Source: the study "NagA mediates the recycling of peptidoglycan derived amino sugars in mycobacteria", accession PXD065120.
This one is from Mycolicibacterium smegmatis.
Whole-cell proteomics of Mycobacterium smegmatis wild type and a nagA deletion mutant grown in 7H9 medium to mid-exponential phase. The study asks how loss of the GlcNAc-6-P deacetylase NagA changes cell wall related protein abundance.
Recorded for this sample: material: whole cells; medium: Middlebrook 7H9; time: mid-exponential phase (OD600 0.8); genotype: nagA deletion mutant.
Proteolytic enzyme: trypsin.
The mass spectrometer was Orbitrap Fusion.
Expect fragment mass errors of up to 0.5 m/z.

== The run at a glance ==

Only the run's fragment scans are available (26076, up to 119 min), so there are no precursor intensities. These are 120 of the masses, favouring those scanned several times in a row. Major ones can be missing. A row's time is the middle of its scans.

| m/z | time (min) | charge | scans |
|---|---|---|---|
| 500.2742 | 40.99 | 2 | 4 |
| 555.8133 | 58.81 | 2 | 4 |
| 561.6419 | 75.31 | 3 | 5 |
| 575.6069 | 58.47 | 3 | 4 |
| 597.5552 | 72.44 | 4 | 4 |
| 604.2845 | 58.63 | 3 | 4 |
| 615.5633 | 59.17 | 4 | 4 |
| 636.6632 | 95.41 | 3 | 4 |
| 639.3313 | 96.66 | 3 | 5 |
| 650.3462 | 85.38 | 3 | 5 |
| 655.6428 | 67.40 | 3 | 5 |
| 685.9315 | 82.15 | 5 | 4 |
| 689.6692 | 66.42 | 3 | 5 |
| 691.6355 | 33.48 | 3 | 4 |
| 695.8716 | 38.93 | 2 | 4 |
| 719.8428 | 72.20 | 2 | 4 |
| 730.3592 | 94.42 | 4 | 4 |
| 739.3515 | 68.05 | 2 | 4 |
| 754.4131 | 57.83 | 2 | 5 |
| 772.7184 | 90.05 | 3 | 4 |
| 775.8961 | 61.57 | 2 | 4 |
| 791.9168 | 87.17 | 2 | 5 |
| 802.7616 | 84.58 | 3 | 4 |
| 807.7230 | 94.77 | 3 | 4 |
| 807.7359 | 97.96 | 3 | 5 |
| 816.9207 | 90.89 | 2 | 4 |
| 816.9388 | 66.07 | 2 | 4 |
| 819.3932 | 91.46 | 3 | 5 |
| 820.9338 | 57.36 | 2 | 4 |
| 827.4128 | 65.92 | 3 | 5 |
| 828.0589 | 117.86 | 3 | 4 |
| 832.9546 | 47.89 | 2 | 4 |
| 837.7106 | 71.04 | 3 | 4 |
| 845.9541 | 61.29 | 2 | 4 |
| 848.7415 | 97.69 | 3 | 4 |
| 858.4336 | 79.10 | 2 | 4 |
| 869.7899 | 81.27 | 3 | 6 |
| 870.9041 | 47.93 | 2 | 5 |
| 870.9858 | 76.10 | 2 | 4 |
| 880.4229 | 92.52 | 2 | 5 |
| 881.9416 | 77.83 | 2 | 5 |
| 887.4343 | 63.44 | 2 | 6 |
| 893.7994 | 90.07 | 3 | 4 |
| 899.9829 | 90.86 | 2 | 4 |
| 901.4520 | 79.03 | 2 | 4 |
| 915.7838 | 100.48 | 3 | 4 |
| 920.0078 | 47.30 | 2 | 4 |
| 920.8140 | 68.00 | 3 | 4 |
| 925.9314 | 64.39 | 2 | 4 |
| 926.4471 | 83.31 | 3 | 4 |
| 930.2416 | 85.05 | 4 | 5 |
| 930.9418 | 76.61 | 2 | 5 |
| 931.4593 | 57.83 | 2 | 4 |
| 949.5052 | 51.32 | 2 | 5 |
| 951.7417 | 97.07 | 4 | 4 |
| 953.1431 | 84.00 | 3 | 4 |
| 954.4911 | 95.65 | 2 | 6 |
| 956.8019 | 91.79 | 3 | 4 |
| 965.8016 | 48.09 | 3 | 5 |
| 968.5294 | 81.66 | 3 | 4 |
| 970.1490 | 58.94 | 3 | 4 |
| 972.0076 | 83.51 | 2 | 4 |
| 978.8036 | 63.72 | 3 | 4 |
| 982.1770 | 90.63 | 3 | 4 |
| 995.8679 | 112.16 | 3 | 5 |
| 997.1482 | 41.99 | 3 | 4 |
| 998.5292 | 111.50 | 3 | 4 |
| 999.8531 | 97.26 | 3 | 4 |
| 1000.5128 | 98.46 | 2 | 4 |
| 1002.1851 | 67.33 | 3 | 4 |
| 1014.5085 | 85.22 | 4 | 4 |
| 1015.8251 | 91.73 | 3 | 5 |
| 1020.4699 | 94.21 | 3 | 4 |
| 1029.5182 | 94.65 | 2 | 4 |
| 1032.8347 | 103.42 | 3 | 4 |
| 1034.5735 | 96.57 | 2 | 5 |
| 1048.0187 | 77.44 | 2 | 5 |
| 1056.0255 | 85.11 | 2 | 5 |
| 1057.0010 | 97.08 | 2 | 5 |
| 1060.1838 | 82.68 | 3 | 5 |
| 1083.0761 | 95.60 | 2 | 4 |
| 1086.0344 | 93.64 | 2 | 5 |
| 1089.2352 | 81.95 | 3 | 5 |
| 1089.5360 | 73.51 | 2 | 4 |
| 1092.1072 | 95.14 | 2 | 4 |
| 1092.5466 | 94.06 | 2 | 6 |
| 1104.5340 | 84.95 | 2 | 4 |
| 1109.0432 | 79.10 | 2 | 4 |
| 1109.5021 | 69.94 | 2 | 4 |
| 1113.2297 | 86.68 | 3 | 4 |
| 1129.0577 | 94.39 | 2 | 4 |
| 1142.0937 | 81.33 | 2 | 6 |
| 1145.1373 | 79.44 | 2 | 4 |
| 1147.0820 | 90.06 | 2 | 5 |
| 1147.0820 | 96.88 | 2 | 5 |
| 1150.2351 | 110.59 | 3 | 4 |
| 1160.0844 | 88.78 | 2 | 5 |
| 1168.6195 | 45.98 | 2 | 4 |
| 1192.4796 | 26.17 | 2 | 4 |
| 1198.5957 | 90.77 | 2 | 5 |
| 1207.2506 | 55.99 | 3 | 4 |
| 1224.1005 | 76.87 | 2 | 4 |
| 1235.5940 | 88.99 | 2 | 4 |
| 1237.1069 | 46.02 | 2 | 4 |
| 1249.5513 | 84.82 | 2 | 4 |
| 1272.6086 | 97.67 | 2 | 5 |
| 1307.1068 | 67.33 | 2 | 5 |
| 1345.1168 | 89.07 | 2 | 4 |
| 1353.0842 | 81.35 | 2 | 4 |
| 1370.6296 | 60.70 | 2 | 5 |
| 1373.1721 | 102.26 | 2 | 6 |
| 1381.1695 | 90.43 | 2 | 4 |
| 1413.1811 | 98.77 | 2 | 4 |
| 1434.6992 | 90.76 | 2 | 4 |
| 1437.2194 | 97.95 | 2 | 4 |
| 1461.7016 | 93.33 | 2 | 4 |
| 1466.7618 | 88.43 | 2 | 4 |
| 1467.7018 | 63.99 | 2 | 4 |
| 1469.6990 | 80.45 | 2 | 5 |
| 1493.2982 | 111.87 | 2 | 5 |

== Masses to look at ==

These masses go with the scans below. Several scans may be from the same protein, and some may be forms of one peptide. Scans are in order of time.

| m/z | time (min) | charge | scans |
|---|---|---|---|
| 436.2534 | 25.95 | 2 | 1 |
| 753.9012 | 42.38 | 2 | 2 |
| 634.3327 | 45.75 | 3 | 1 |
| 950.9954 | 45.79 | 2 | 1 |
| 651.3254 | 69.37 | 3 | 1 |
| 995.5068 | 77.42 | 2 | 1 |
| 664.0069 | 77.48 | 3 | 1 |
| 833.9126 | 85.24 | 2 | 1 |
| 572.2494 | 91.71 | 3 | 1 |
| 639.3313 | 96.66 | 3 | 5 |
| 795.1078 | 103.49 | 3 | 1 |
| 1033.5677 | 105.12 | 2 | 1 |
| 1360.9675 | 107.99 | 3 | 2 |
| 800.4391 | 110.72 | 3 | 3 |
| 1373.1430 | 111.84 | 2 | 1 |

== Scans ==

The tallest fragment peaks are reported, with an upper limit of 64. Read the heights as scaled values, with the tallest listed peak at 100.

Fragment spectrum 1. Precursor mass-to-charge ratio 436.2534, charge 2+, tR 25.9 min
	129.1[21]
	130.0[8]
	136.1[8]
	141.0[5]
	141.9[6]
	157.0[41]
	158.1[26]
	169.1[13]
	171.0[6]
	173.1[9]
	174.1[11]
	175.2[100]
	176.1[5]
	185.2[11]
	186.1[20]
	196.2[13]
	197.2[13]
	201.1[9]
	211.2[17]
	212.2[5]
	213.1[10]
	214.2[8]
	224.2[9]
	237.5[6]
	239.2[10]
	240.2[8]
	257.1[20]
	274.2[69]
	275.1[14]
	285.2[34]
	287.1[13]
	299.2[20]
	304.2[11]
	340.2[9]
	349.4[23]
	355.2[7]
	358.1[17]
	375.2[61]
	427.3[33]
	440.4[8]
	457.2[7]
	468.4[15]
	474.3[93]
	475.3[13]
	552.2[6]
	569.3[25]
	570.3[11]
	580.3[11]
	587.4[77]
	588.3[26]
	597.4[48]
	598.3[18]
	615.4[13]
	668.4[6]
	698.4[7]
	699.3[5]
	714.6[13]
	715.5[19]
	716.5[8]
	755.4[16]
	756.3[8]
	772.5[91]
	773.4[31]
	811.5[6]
Matches:
  VNALGEIR (prob. 0.65)
From: Chromosome partition protein Smc (smc, I7FBB2), if the peptide is right
Assignments: 175.2 -> y1, 474.3 -> y4, 772.5 -> y7, 587.4 -> y5, 285.2 -> b3, 427.3 -> precursor-H2O++, 773.4 -> y7 iso1, 588.3 -> y5 iso1, 186.1 -> a2, 257.1 -> a3, 755.4 -> y7-NH3, 196.2 -> b2-H2O, 475.3 -> y4 iso1, 214.2 -> b2, 756.3 -> y7-NH3 iso1, 457.2 -> y4-NH3

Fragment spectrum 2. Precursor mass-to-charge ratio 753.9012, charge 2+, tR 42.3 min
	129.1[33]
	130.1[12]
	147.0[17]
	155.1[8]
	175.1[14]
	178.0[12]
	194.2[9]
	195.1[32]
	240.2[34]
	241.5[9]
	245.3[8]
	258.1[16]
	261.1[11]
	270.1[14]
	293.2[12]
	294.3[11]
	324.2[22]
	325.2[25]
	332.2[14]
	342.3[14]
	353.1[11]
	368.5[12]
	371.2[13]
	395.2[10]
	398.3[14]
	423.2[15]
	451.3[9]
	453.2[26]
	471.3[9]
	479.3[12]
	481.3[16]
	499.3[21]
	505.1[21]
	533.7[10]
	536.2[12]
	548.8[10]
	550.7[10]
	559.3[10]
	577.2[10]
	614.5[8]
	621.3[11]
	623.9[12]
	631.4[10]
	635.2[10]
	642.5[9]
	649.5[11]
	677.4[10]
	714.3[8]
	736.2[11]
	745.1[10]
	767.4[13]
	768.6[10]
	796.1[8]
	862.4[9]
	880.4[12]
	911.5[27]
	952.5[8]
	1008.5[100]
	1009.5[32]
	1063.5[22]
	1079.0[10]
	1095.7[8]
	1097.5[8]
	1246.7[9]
Matches:
  EKAGLPPATYFAGGK (prob. 0.98)
From: Glycerol kinase (glpK, I7FVN6)
Assignments: 1008.5 -> y10, 240.2 -> b2-H2O, 129.1 -> y1-H2O, 1009.5 -> y10 iso1, 911.5 -> y9, 499.3 -> b5, 147.0 -> y1, 258.1 -> b2, 481.3 -> b5-H2O, 332.2 -> y4, 479.3 -> y5, 261.1 -> y3, 745.1 -> precursor-H2O++, 1246.7 -> b12, 471.3 -> a5, 642.5 -> y6

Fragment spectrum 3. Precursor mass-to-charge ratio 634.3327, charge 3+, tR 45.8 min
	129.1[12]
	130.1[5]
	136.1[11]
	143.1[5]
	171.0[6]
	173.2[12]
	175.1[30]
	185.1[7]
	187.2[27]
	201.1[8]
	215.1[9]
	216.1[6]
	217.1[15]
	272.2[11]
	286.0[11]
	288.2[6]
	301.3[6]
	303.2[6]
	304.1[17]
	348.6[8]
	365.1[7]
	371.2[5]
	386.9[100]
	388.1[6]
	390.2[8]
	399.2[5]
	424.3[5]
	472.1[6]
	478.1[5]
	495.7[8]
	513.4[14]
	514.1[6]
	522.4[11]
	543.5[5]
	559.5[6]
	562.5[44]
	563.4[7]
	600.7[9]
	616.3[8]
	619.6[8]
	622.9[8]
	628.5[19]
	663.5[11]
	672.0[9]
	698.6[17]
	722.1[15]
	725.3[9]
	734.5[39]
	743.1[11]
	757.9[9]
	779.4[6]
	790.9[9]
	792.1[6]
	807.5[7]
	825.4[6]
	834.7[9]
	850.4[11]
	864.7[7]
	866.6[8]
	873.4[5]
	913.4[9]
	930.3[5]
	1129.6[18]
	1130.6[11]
Matches:
  TDSIAAALDRDGRGDVIR (prob. 0.99)
From: Glycerol kinase (glpK, I7FVN6)
Assignments: 562.5 -> y16+++, 175.1 -> y1, 628.5 -> precursor-H2O+++, 1129.6 -> b11, 304.1 -> b3, 217.1 -> b2, 513.4 -> y9-H2O++, 1130.6 -> b11 iso1, 743.1 -> y14++, 286.0 -> b3-H2O, 522.4 -> y9++, 757.9 -> b15++, 672.0 -> y12++ or b13++, 600.7 -> y17+++, 725.3 -> b8-H2O, 495.7 -> y14+++, 807.5 -> b16++, 472.1 -> y13+++, 288.2 -> y2, 399.2 -> b4-H2O

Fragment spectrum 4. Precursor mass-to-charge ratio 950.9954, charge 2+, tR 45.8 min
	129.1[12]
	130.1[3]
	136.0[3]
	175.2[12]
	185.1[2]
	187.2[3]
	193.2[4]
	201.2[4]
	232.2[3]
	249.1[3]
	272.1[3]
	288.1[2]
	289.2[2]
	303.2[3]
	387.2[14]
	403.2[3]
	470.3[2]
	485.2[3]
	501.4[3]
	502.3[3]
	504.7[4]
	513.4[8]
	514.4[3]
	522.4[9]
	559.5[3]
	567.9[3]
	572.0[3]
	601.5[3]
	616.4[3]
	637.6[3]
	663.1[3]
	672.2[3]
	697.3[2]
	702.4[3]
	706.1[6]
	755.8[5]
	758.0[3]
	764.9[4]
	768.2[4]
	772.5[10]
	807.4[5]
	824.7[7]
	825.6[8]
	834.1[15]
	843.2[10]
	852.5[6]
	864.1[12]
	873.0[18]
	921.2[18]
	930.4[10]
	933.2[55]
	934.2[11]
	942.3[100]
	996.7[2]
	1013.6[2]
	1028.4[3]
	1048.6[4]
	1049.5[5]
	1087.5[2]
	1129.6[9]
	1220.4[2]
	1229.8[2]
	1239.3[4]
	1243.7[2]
Same neutral mass as scan 3, at another charge and at about the same time. Recurring here: that scan's b11, y1, y2 and y9++.
Matches:
  TDSIAAALDRDGRGDVIR (prob. 0.99)
From: Glycerol kinase (glpK, I7FVN6)
Assignments: 942.3 -> precursor-H2O++, 834.1 -> y16-H2O++, 387.2 -> y3, 175.2 -> y1, 864.1 -> b17++, 843.2 -> y16++, 772.5 -> y7, 1129.6 -> b11, 522.4 -> y9++, 513.4 -> y9-H2O++, 502.3 -> y4, 485.2 -> y4-NH3, 288.1 -> y2, 470.3 -> b5-H2O

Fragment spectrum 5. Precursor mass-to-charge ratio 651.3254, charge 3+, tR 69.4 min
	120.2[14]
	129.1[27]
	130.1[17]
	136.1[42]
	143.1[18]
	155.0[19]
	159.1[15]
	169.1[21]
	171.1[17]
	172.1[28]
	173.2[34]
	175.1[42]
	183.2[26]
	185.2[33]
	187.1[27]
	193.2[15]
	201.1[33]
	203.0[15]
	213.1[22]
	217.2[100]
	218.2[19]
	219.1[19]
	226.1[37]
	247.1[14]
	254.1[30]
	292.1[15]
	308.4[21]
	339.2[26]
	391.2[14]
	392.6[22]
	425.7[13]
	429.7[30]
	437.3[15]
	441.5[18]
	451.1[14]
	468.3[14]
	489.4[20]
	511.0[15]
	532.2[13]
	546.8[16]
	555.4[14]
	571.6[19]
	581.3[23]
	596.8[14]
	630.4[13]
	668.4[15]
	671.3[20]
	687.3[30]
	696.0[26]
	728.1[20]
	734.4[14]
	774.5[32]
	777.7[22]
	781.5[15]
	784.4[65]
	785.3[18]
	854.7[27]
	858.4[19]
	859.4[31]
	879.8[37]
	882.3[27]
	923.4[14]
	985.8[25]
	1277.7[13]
Matches:
  MIGPVIAEFASQEM[Oxidation]KER (prob. 0.90)
From: Acyl-CoA dehydrogenase (MSMEI_6339, I7FN87)
Assignments: 217.2 -> a2, 175.1 -> y1, 687.3 -> b13++, 854.7 -> y15++, 777.7 -> y13++, 671.3 -> y11++, 728.1 -> y12++, 571.6 -> y9++, 923.4 -> y7, 120.2 -> imm. F

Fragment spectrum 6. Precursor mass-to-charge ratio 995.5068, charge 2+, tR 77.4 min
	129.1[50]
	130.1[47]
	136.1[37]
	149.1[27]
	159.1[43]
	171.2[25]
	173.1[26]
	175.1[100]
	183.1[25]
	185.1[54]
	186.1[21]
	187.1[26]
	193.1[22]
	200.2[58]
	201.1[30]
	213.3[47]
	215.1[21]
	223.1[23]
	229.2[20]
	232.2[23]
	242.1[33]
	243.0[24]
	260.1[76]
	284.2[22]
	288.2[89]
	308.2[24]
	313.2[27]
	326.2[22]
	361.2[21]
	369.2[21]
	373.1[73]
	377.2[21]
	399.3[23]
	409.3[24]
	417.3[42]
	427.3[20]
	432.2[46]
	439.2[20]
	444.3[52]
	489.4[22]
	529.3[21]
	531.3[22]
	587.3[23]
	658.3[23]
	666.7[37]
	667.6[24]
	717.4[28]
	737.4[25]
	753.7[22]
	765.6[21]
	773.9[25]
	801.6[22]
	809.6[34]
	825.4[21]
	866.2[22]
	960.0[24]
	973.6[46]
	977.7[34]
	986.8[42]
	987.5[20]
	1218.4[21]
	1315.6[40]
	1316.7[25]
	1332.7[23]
Matches:
  MQLALTPEEAAFRDELR (prob. 0.99)
From: Acyl-CoA dehydrogenase (MSMEI_6339, I7FN87)
Assignments: 175.1 -> y1, 288.2 -> y2, 260.1 -> b2, 373.1 -> b3, 444.3 -> b4, 986.8 -> precursor-H2O++, 417.3 -> y3, 1315.6 -> y11-NH3, 666.7 -> y11++, 809.6 -> y14++, 977.7 -> y8, 242.1 -> b2-H2O, 717.4 -> y12++, 737.4 -> b7-H2O, 1316.7 -> y11-NH3 iso1, 773.9 -> y13++, 658.3 -> b6, 1332.7 -> y11, 232.2 -> a2, 399.3 -> y3-H2O, 489.4 -> y8++, 866.2 -> y15++, 529.3 -> a5, 427.3 -> b4-NH3

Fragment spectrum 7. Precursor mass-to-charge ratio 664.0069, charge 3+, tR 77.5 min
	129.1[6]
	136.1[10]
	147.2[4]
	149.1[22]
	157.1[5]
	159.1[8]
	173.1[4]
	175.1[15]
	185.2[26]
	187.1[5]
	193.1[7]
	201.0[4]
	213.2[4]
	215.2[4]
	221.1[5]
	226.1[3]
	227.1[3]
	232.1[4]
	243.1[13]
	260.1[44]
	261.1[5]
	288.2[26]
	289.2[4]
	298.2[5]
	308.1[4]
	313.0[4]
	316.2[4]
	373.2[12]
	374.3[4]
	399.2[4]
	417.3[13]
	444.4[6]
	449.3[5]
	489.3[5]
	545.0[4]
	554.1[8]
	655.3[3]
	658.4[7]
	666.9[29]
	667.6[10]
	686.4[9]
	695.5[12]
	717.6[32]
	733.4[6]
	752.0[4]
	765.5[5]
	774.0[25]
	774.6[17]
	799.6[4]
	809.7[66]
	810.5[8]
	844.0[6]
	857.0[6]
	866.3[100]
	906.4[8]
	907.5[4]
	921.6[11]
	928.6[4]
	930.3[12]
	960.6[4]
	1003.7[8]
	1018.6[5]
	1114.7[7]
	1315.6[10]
Same neutral mass as scan 6, at another charge and at about the same time. The peaks in common include that scan's y2, y3, y8++, y11++, y12++, y13++, y14++ and y15++.
Matches:
  MQLALTPEEAAFRDELR (prob. 0.99)
From: Acyl-CoA dehydrogenase (MSMEI_6339, I7FN87)
Assignments: 866.3 -> y15++, 809.7 -> y14++, 260.1 -> b2, 717.6 -> y12++, 666.9 -> y11++, 288.2 -> y2, 774.0 -> y13++, 175.1 -> y1, 417.3 -> y3, 243.1 -> b2-NH3, 930.3 -> y16++, 373.2 -> b3, 1315.6 -> y11-NH3, 906.4 -> y7, 857.0 -> y15-H2O++, 489.3 -> y8++, 960.6 -> y8-NH3, 399.2 -> y3-H2O, 374.3 -> b3 iso1, 907.5 -> y7 iso1, 232.1 -> a2

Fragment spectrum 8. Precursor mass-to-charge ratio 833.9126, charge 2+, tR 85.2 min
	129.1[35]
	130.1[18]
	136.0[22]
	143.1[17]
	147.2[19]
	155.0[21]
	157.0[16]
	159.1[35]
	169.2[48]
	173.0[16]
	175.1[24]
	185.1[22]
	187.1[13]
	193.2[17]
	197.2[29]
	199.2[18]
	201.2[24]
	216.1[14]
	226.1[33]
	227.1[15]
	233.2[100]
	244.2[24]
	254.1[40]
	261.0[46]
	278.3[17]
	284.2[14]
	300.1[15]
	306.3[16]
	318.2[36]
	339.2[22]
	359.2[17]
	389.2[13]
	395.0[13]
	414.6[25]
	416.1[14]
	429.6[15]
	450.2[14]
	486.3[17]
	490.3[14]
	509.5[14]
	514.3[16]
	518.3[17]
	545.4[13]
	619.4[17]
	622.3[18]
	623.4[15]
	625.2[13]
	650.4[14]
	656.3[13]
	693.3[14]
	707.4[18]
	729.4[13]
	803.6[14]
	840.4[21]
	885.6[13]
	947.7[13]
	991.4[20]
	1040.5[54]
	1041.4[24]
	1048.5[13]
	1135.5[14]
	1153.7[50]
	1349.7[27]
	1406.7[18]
Matches:
  M[Oxidation]IGPVIAEFASQEMK (prob. 0.99)
From: Acyl-CoA dehydrogenase (MSMEI_6339, I7FN87)
Assignments: 233.2 -> a2, 1040.5 -> y9, 1153.7 -> y10, 261.0 -> b2, 318.2 -> b3, 129.1 -> y1-H2O, 1349.7 -> y12, 1041.4 -> y9 iso1, 840.4 -> y7, 147.2 -> y1, 622.3 -> y5, 1406.7 -> y13, 518.3 -> y4-NH3, 278.3 -> y2, 486.3 -> a5, 514.3 -> b5, 300.1 -> b3-H2O, 1135.5 -> y10-H2O, 693.3 -> y6

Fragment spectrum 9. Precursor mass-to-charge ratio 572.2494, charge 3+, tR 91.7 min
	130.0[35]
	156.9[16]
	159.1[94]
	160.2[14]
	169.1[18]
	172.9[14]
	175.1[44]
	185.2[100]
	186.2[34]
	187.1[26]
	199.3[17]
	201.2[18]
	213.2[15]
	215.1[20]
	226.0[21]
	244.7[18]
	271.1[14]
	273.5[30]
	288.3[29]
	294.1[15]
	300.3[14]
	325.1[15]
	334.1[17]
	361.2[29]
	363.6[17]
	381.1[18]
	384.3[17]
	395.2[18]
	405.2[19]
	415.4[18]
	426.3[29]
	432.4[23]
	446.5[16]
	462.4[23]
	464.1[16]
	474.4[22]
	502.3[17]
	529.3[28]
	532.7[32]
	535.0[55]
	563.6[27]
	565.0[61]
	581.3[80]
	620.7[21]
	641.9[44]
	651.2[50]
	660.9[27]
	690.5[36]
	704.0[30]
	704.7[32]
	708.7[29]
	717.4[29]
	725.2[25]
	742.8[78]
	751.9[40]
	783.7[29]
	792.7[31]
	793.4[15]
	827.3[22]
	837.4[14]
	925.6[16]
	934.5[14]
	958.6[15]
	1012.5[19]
Matches: none found

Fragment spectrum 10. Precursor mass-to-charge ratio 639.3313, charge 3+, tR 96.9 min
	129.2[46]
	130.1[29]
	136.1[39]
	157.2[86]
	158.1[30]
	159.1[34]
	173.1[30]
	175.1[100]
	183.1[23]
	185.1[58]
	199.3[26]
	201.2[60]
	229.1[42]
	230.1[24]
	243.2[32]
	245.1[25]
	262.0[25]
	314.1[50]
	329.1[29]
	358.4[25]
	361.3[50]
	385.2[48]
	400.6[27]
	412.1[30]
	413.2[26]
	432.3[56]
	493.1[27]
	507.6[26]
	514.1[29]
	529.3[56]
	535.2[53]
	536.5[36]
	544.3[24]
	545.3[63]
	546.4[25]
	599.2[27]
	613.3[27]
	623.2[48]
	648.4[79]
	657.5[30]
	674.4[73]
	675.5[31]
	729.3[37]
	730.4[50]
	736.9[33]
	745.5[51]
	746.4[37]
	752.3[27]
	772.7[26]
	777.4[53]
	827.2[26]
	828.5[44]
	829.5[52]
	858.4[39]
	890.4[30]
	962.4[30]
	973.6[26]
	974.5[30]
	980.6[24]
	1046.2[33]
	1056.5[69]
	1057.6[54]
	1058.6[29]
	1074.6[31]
Matches:
  LAEAENDVLALELTQMR (prob. 0.99)
From: Acyl-CoA dehydrogenase (MSMEI_6339, I7FN87)
Assignments: 175.1 -> y1, 157.2 -> a2 or y1-H2O, 648.4 -> y5, 185.1 -> b2, 535.2 -> y4, 777.4 -> y6, 385.2 -> b4, 1074.6 -> y9, 890.4 -> y7, 514.1 -> b5

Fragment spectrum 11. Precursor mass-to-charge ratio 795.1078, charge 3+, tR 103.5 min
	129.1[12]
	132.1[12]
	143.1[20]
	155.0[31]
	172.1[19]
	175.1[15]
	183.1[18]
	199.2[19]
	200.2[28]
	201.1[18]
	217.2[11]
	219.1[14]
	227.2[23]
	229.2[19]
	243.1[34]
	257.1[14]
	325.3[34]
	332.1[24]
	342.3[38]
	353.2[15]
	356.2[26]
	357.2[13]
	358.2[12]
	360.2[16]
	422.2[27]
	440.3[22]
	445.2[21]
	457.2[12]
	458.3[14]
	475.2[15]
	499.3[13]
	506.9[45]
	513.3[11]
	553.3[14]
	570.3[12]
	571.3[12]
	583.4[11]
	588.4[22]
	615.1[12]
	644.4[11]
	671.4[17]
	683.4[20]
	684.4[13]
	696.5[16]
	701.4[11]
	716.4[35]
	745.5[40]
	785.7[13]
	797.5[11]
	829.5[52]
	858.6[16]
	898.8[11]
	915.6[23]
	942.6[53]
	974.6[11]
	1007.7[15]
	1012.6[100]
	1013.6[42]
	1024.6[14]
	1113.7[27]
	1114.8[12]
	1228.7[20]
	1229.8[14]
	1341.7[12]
Matches:
  QAGISMLLIDLDTPGITMRPIK (prob. 0.99)
From: Acyl-CoA dehydrogenase (MSMEI_6339, I7FN87)
Assignments: 1012.6 -> y9, 506.9 -> y9++, 1013.6 -> y9 iso1, 745.5 -> y6, 200.2 -> b2, 1113.7 -> y10, 915.6 -> y8, 440.3 -> b5-NH3, 588.4 -> b6, 1228.7 -> y11, 683.4 -> b7-H2O, 172.1 -> a2, 229.2 -> a3, 183.1 -> b2-NH3, 671.4 -> y12++, 858.6 -> y7, 353.2 -> b4-NH3, 1007.7 -> y18++, 257.1 -> b3, 1024.6 -> b10-H2O, 458.3 -> y8++, 1229.8 -> y11 iso1, 785.7 -> y14++, 571.3 -> b6-NH3, 457.2 -> b5, 615.1 -> y11++, 1114.8 -> y10 iso1, 129.1 -> y1-H2O or b3++, 570.3 -> b6-H2O, 1341.7 -> y12, 644.4 -> y5, 797.5 -> b8-NH3, 701.4 -> b7, 898.8 -> y16++, 513.3 -> y4

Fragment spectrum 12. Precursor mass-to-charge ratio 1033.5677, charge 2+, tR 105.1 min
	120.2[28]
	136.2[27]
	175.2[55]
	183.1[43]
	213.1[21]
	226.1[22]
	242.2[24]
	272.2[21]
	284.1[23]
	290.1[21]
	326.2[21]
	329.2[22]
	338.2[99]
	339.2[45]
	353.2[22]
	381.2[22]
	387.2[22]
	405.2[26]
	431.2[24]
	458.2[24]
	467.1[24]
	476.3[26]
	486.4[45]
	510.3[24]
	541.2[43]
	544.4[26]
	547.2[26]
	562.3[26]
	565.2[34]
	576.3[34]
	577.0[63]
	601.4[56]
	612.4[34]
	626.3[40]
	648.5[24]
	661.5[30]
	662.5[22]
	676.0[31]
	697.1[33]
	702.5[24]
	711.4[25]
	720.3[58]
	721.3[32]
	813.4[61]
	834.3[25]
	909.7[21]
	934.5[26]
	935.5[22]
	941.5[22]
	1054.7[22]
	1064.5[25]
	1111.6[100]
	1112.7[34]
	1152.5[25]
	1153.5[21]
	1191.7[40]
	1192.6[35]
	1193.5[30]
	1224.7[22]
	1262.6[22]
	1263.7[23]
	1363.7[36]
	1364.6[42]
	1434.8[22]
Matches:
  AAGFEVGPLIGIQPDDLVVR (prob. 0.99)
From: 2-dehydropantoate 2-reductase (panE, A0R5Z9)
Assignments: 1111.6 -> y10, 813.4 -> y7, 601.4 -> y5, 175.2 -> y1, 486.4 -> y4, 1112.7 -> y10 iso1, 120.2 -> imm. F, 547.2 -> a6 or y10-H2O++, 476.3 -> b5, 711.4 -> b8-H2O, 458.2 -> b5-H2O, 1434.8 -> y13, 941.5 -> y8, 1224.7 -> y11, 329.2 -> b4-H2O, 1054.7 -> y9

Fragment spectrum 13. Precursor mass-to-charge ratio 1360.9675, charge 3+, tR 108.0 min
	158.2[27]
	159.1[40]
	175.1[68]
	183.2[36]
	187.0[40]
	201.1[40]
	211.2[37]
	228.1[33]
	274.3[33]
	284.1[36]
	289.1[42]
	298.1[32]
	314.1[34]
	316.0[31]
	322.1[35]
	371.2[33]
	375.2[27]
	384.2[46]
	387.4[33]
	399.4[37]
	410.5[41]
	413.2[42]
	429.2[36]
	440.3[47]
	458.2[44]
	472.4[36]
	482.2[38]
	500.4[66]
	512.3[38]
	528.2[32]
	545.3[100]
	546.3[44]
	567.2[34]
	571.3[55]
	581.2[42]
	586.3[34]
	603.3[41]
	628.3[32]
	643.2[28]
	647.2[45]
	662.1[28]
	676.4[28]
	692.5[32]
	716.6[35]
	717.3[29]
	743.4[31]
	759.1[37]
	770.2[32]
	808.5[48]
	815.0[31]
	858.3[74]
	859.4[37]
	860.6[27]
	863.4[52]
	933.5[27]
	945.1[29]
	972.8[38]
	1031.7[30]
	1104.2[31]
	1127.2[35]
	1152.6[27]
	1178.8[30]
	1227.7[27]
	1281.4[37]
Matches:
  EDAEMGDALFGTTDSWLLWNLTGGTSGGVHVTDVTNASR (prob. 0.60)
From: Glycerol kinase (glpK, I7FVN6), if the peptide is right
Assignments: 175.1 -> y1, 863.4 -> y8, 647.2 -> y6, 159.1 -> imm. W, 1127.2 -> b20++, 316.0 -> b3, 158.2 -> y1-NH3

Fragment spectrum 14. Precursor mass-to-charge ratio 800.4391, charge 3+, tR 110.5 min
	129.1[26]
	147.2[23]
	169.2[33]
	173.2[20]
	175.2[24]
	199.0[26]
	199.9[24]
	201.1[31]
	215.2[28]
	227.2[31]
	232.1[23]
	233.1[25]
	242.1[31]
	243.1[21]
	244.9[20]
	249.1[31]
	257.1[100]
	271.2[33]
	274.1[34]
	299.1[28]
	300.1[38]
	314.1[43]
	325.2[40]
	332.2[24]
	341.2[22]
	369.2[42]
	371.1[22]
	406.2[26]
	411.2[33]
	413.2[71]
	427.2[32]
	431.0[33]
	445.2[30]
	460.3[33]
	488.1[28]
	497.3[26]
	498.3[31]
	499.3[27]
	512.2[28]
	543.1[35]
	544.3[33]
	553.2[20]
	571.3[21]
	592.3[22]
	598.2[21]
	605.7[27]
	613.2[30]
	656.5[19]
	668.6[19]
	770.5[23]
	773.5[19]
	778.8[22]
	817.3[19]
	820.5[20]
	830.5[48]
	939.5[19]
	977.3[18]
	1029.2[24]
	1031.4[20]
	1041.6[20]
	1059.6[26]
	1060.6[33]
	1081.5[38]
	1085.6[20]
Matches:
  DGTITGLAVEAGAAITQGTVIAEIK (prob. 0.90)
From: Biotin-dependent acyl-coenzyme A carboxylase alpha3 subunit (accA3, I7G6G9)
Assignments: 830.5 -> y8, 369.2 -> b4-H2O, 274.1 -> b3, 460.3 -> y4, 242.1 -> y2-H2O, 488.1 -> b5, 129.1 -> y1-H2O, 1059.6 -> y10, 147.2 -> y1, 173.2 -> b2, 1085.6 -> b12, 1041.6 -> y10-H2O, 939.5 -> b10-H2O, 773.5 -> y7

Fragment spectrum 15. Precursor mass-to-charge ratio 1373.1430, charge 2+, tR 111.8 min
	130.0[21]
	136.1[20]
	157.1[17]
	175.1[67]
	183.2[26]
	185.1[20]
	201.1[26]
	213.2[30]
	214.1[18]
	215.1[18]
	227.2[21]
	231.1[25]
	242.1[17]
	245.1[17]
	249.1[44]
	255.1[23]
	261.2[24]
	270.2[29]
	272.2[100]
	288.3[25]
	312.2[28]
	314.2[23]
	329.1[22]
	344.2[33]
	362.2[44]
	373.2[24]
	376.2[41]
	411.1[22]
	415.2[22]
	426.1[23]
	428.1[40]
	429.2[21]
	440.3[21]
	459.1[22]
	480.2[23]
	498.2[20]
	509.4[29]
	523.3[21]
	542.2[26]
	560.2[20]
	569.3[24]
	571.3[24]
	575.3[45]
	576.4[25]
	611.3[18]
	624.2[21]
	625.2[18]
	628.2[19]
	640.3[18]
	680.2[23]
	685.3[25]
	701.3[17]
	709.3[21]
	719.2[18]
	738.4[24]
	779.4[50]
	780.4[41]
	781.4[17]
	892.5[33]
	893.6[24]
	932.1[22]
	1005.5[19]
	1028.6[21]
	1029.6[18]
Matches:
  TM[Oxidation]LM[Oxidation]DLETLDWDDELLGFFGVPR (prob. 0.99)
From: Glycerol kinase (glpK, I7FVN6)
Assignments: 272.2 -> y2, 175.1 -> y1, 779.4 -> y7, 575.3 -> y5, 362.2 -> b3, 249.1 -> b2, 428.1 -> y4, 344.2 -> b3-H2O, 892.5 -> y8, 509.4 -> b4, 231.1 -> b2-H2O, 893.6 -> y8 iso1, 255.1 -> y2-NH3, 709.3 -> a6, 624.2 -> b5, 1005.5 -> y9, 157.1 -> y1-H2O

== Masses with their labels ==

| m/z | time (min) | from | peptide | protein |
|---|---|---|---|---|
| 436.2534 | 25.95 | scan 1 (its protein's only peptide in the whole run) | VNALGEIR (uncertain) | smc, if the peptide is right (rests on one peptide) |
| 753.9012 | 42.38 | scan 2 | EKAGLPPATYFAGGK | glpK |
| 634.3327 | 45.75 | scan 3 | TDSIAAALDRDGRGDVIR | glpK |
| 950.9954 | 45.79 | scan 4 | TDSIAAALDRDGRGDVIR | glpK |
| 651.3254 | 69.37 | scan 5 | MIGPVIAEFASQEM[Oxidation]KER | Acyl-CoA dehydrogenase (I7FN87) |
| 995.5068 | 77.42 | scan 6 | MQLALTPEEAAFRDELR | Acyl-CoA dehydrogenase (I7FN87) |
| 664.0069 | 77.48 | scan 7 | MQLALTPEEAAFRDELR | Acyl-CoA dehydrogenase (I7FN87) |
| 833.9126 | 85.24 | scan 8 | M[Oxidation]IGPVIAEFASQEMK | Acyl-CoA dehydrogenase (I7FN87) |
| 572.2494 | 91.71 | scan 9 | not assigned | - |
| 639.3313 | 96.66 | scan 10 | LAEAENDVLALELTQMR | Acyl-CoA dehydrogenase (I7FN87) |
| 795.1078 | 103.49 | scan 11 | QAGISMLLIDLDTPGITMRPIK | Acyl-CoA dehydrogenase (I7FN87) |
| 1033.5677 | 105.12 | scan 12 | AAGFEVGPLIGIQPDDLVVR | panE |
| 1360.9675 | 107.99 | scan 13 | EDAEMGDALFGTTDSWLLWNLTGGTSGGVHVTDVTNASR (uncertain) | glpK, if the peptide is right |
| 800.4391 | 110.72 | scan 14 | DGTITGLAVEAGAAITQGTVIAEIK | accA3 |
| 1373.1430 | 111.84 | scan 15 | TM[Oxidation]LM[Oxidation]DLETLDWDDELLGFFGVPR | glpK |

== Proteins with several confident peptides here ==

- Scans 2, 3, 4 and 15: 3 peptides of Glycerol kinase (glpK, I7FVN6). These scans cover residues 107-139 and 191-213 of its 505 residues. Scan 13 may belong here too.
- Scans 5, 6, 7, 8, 10 and 11: 5 peptides of Acyl-CoA dehydrogenase (MSMEI_6339, I7FN87). These scans cover residues 1-17, 96-112, 183-204 and 281-297 of its 385 residues.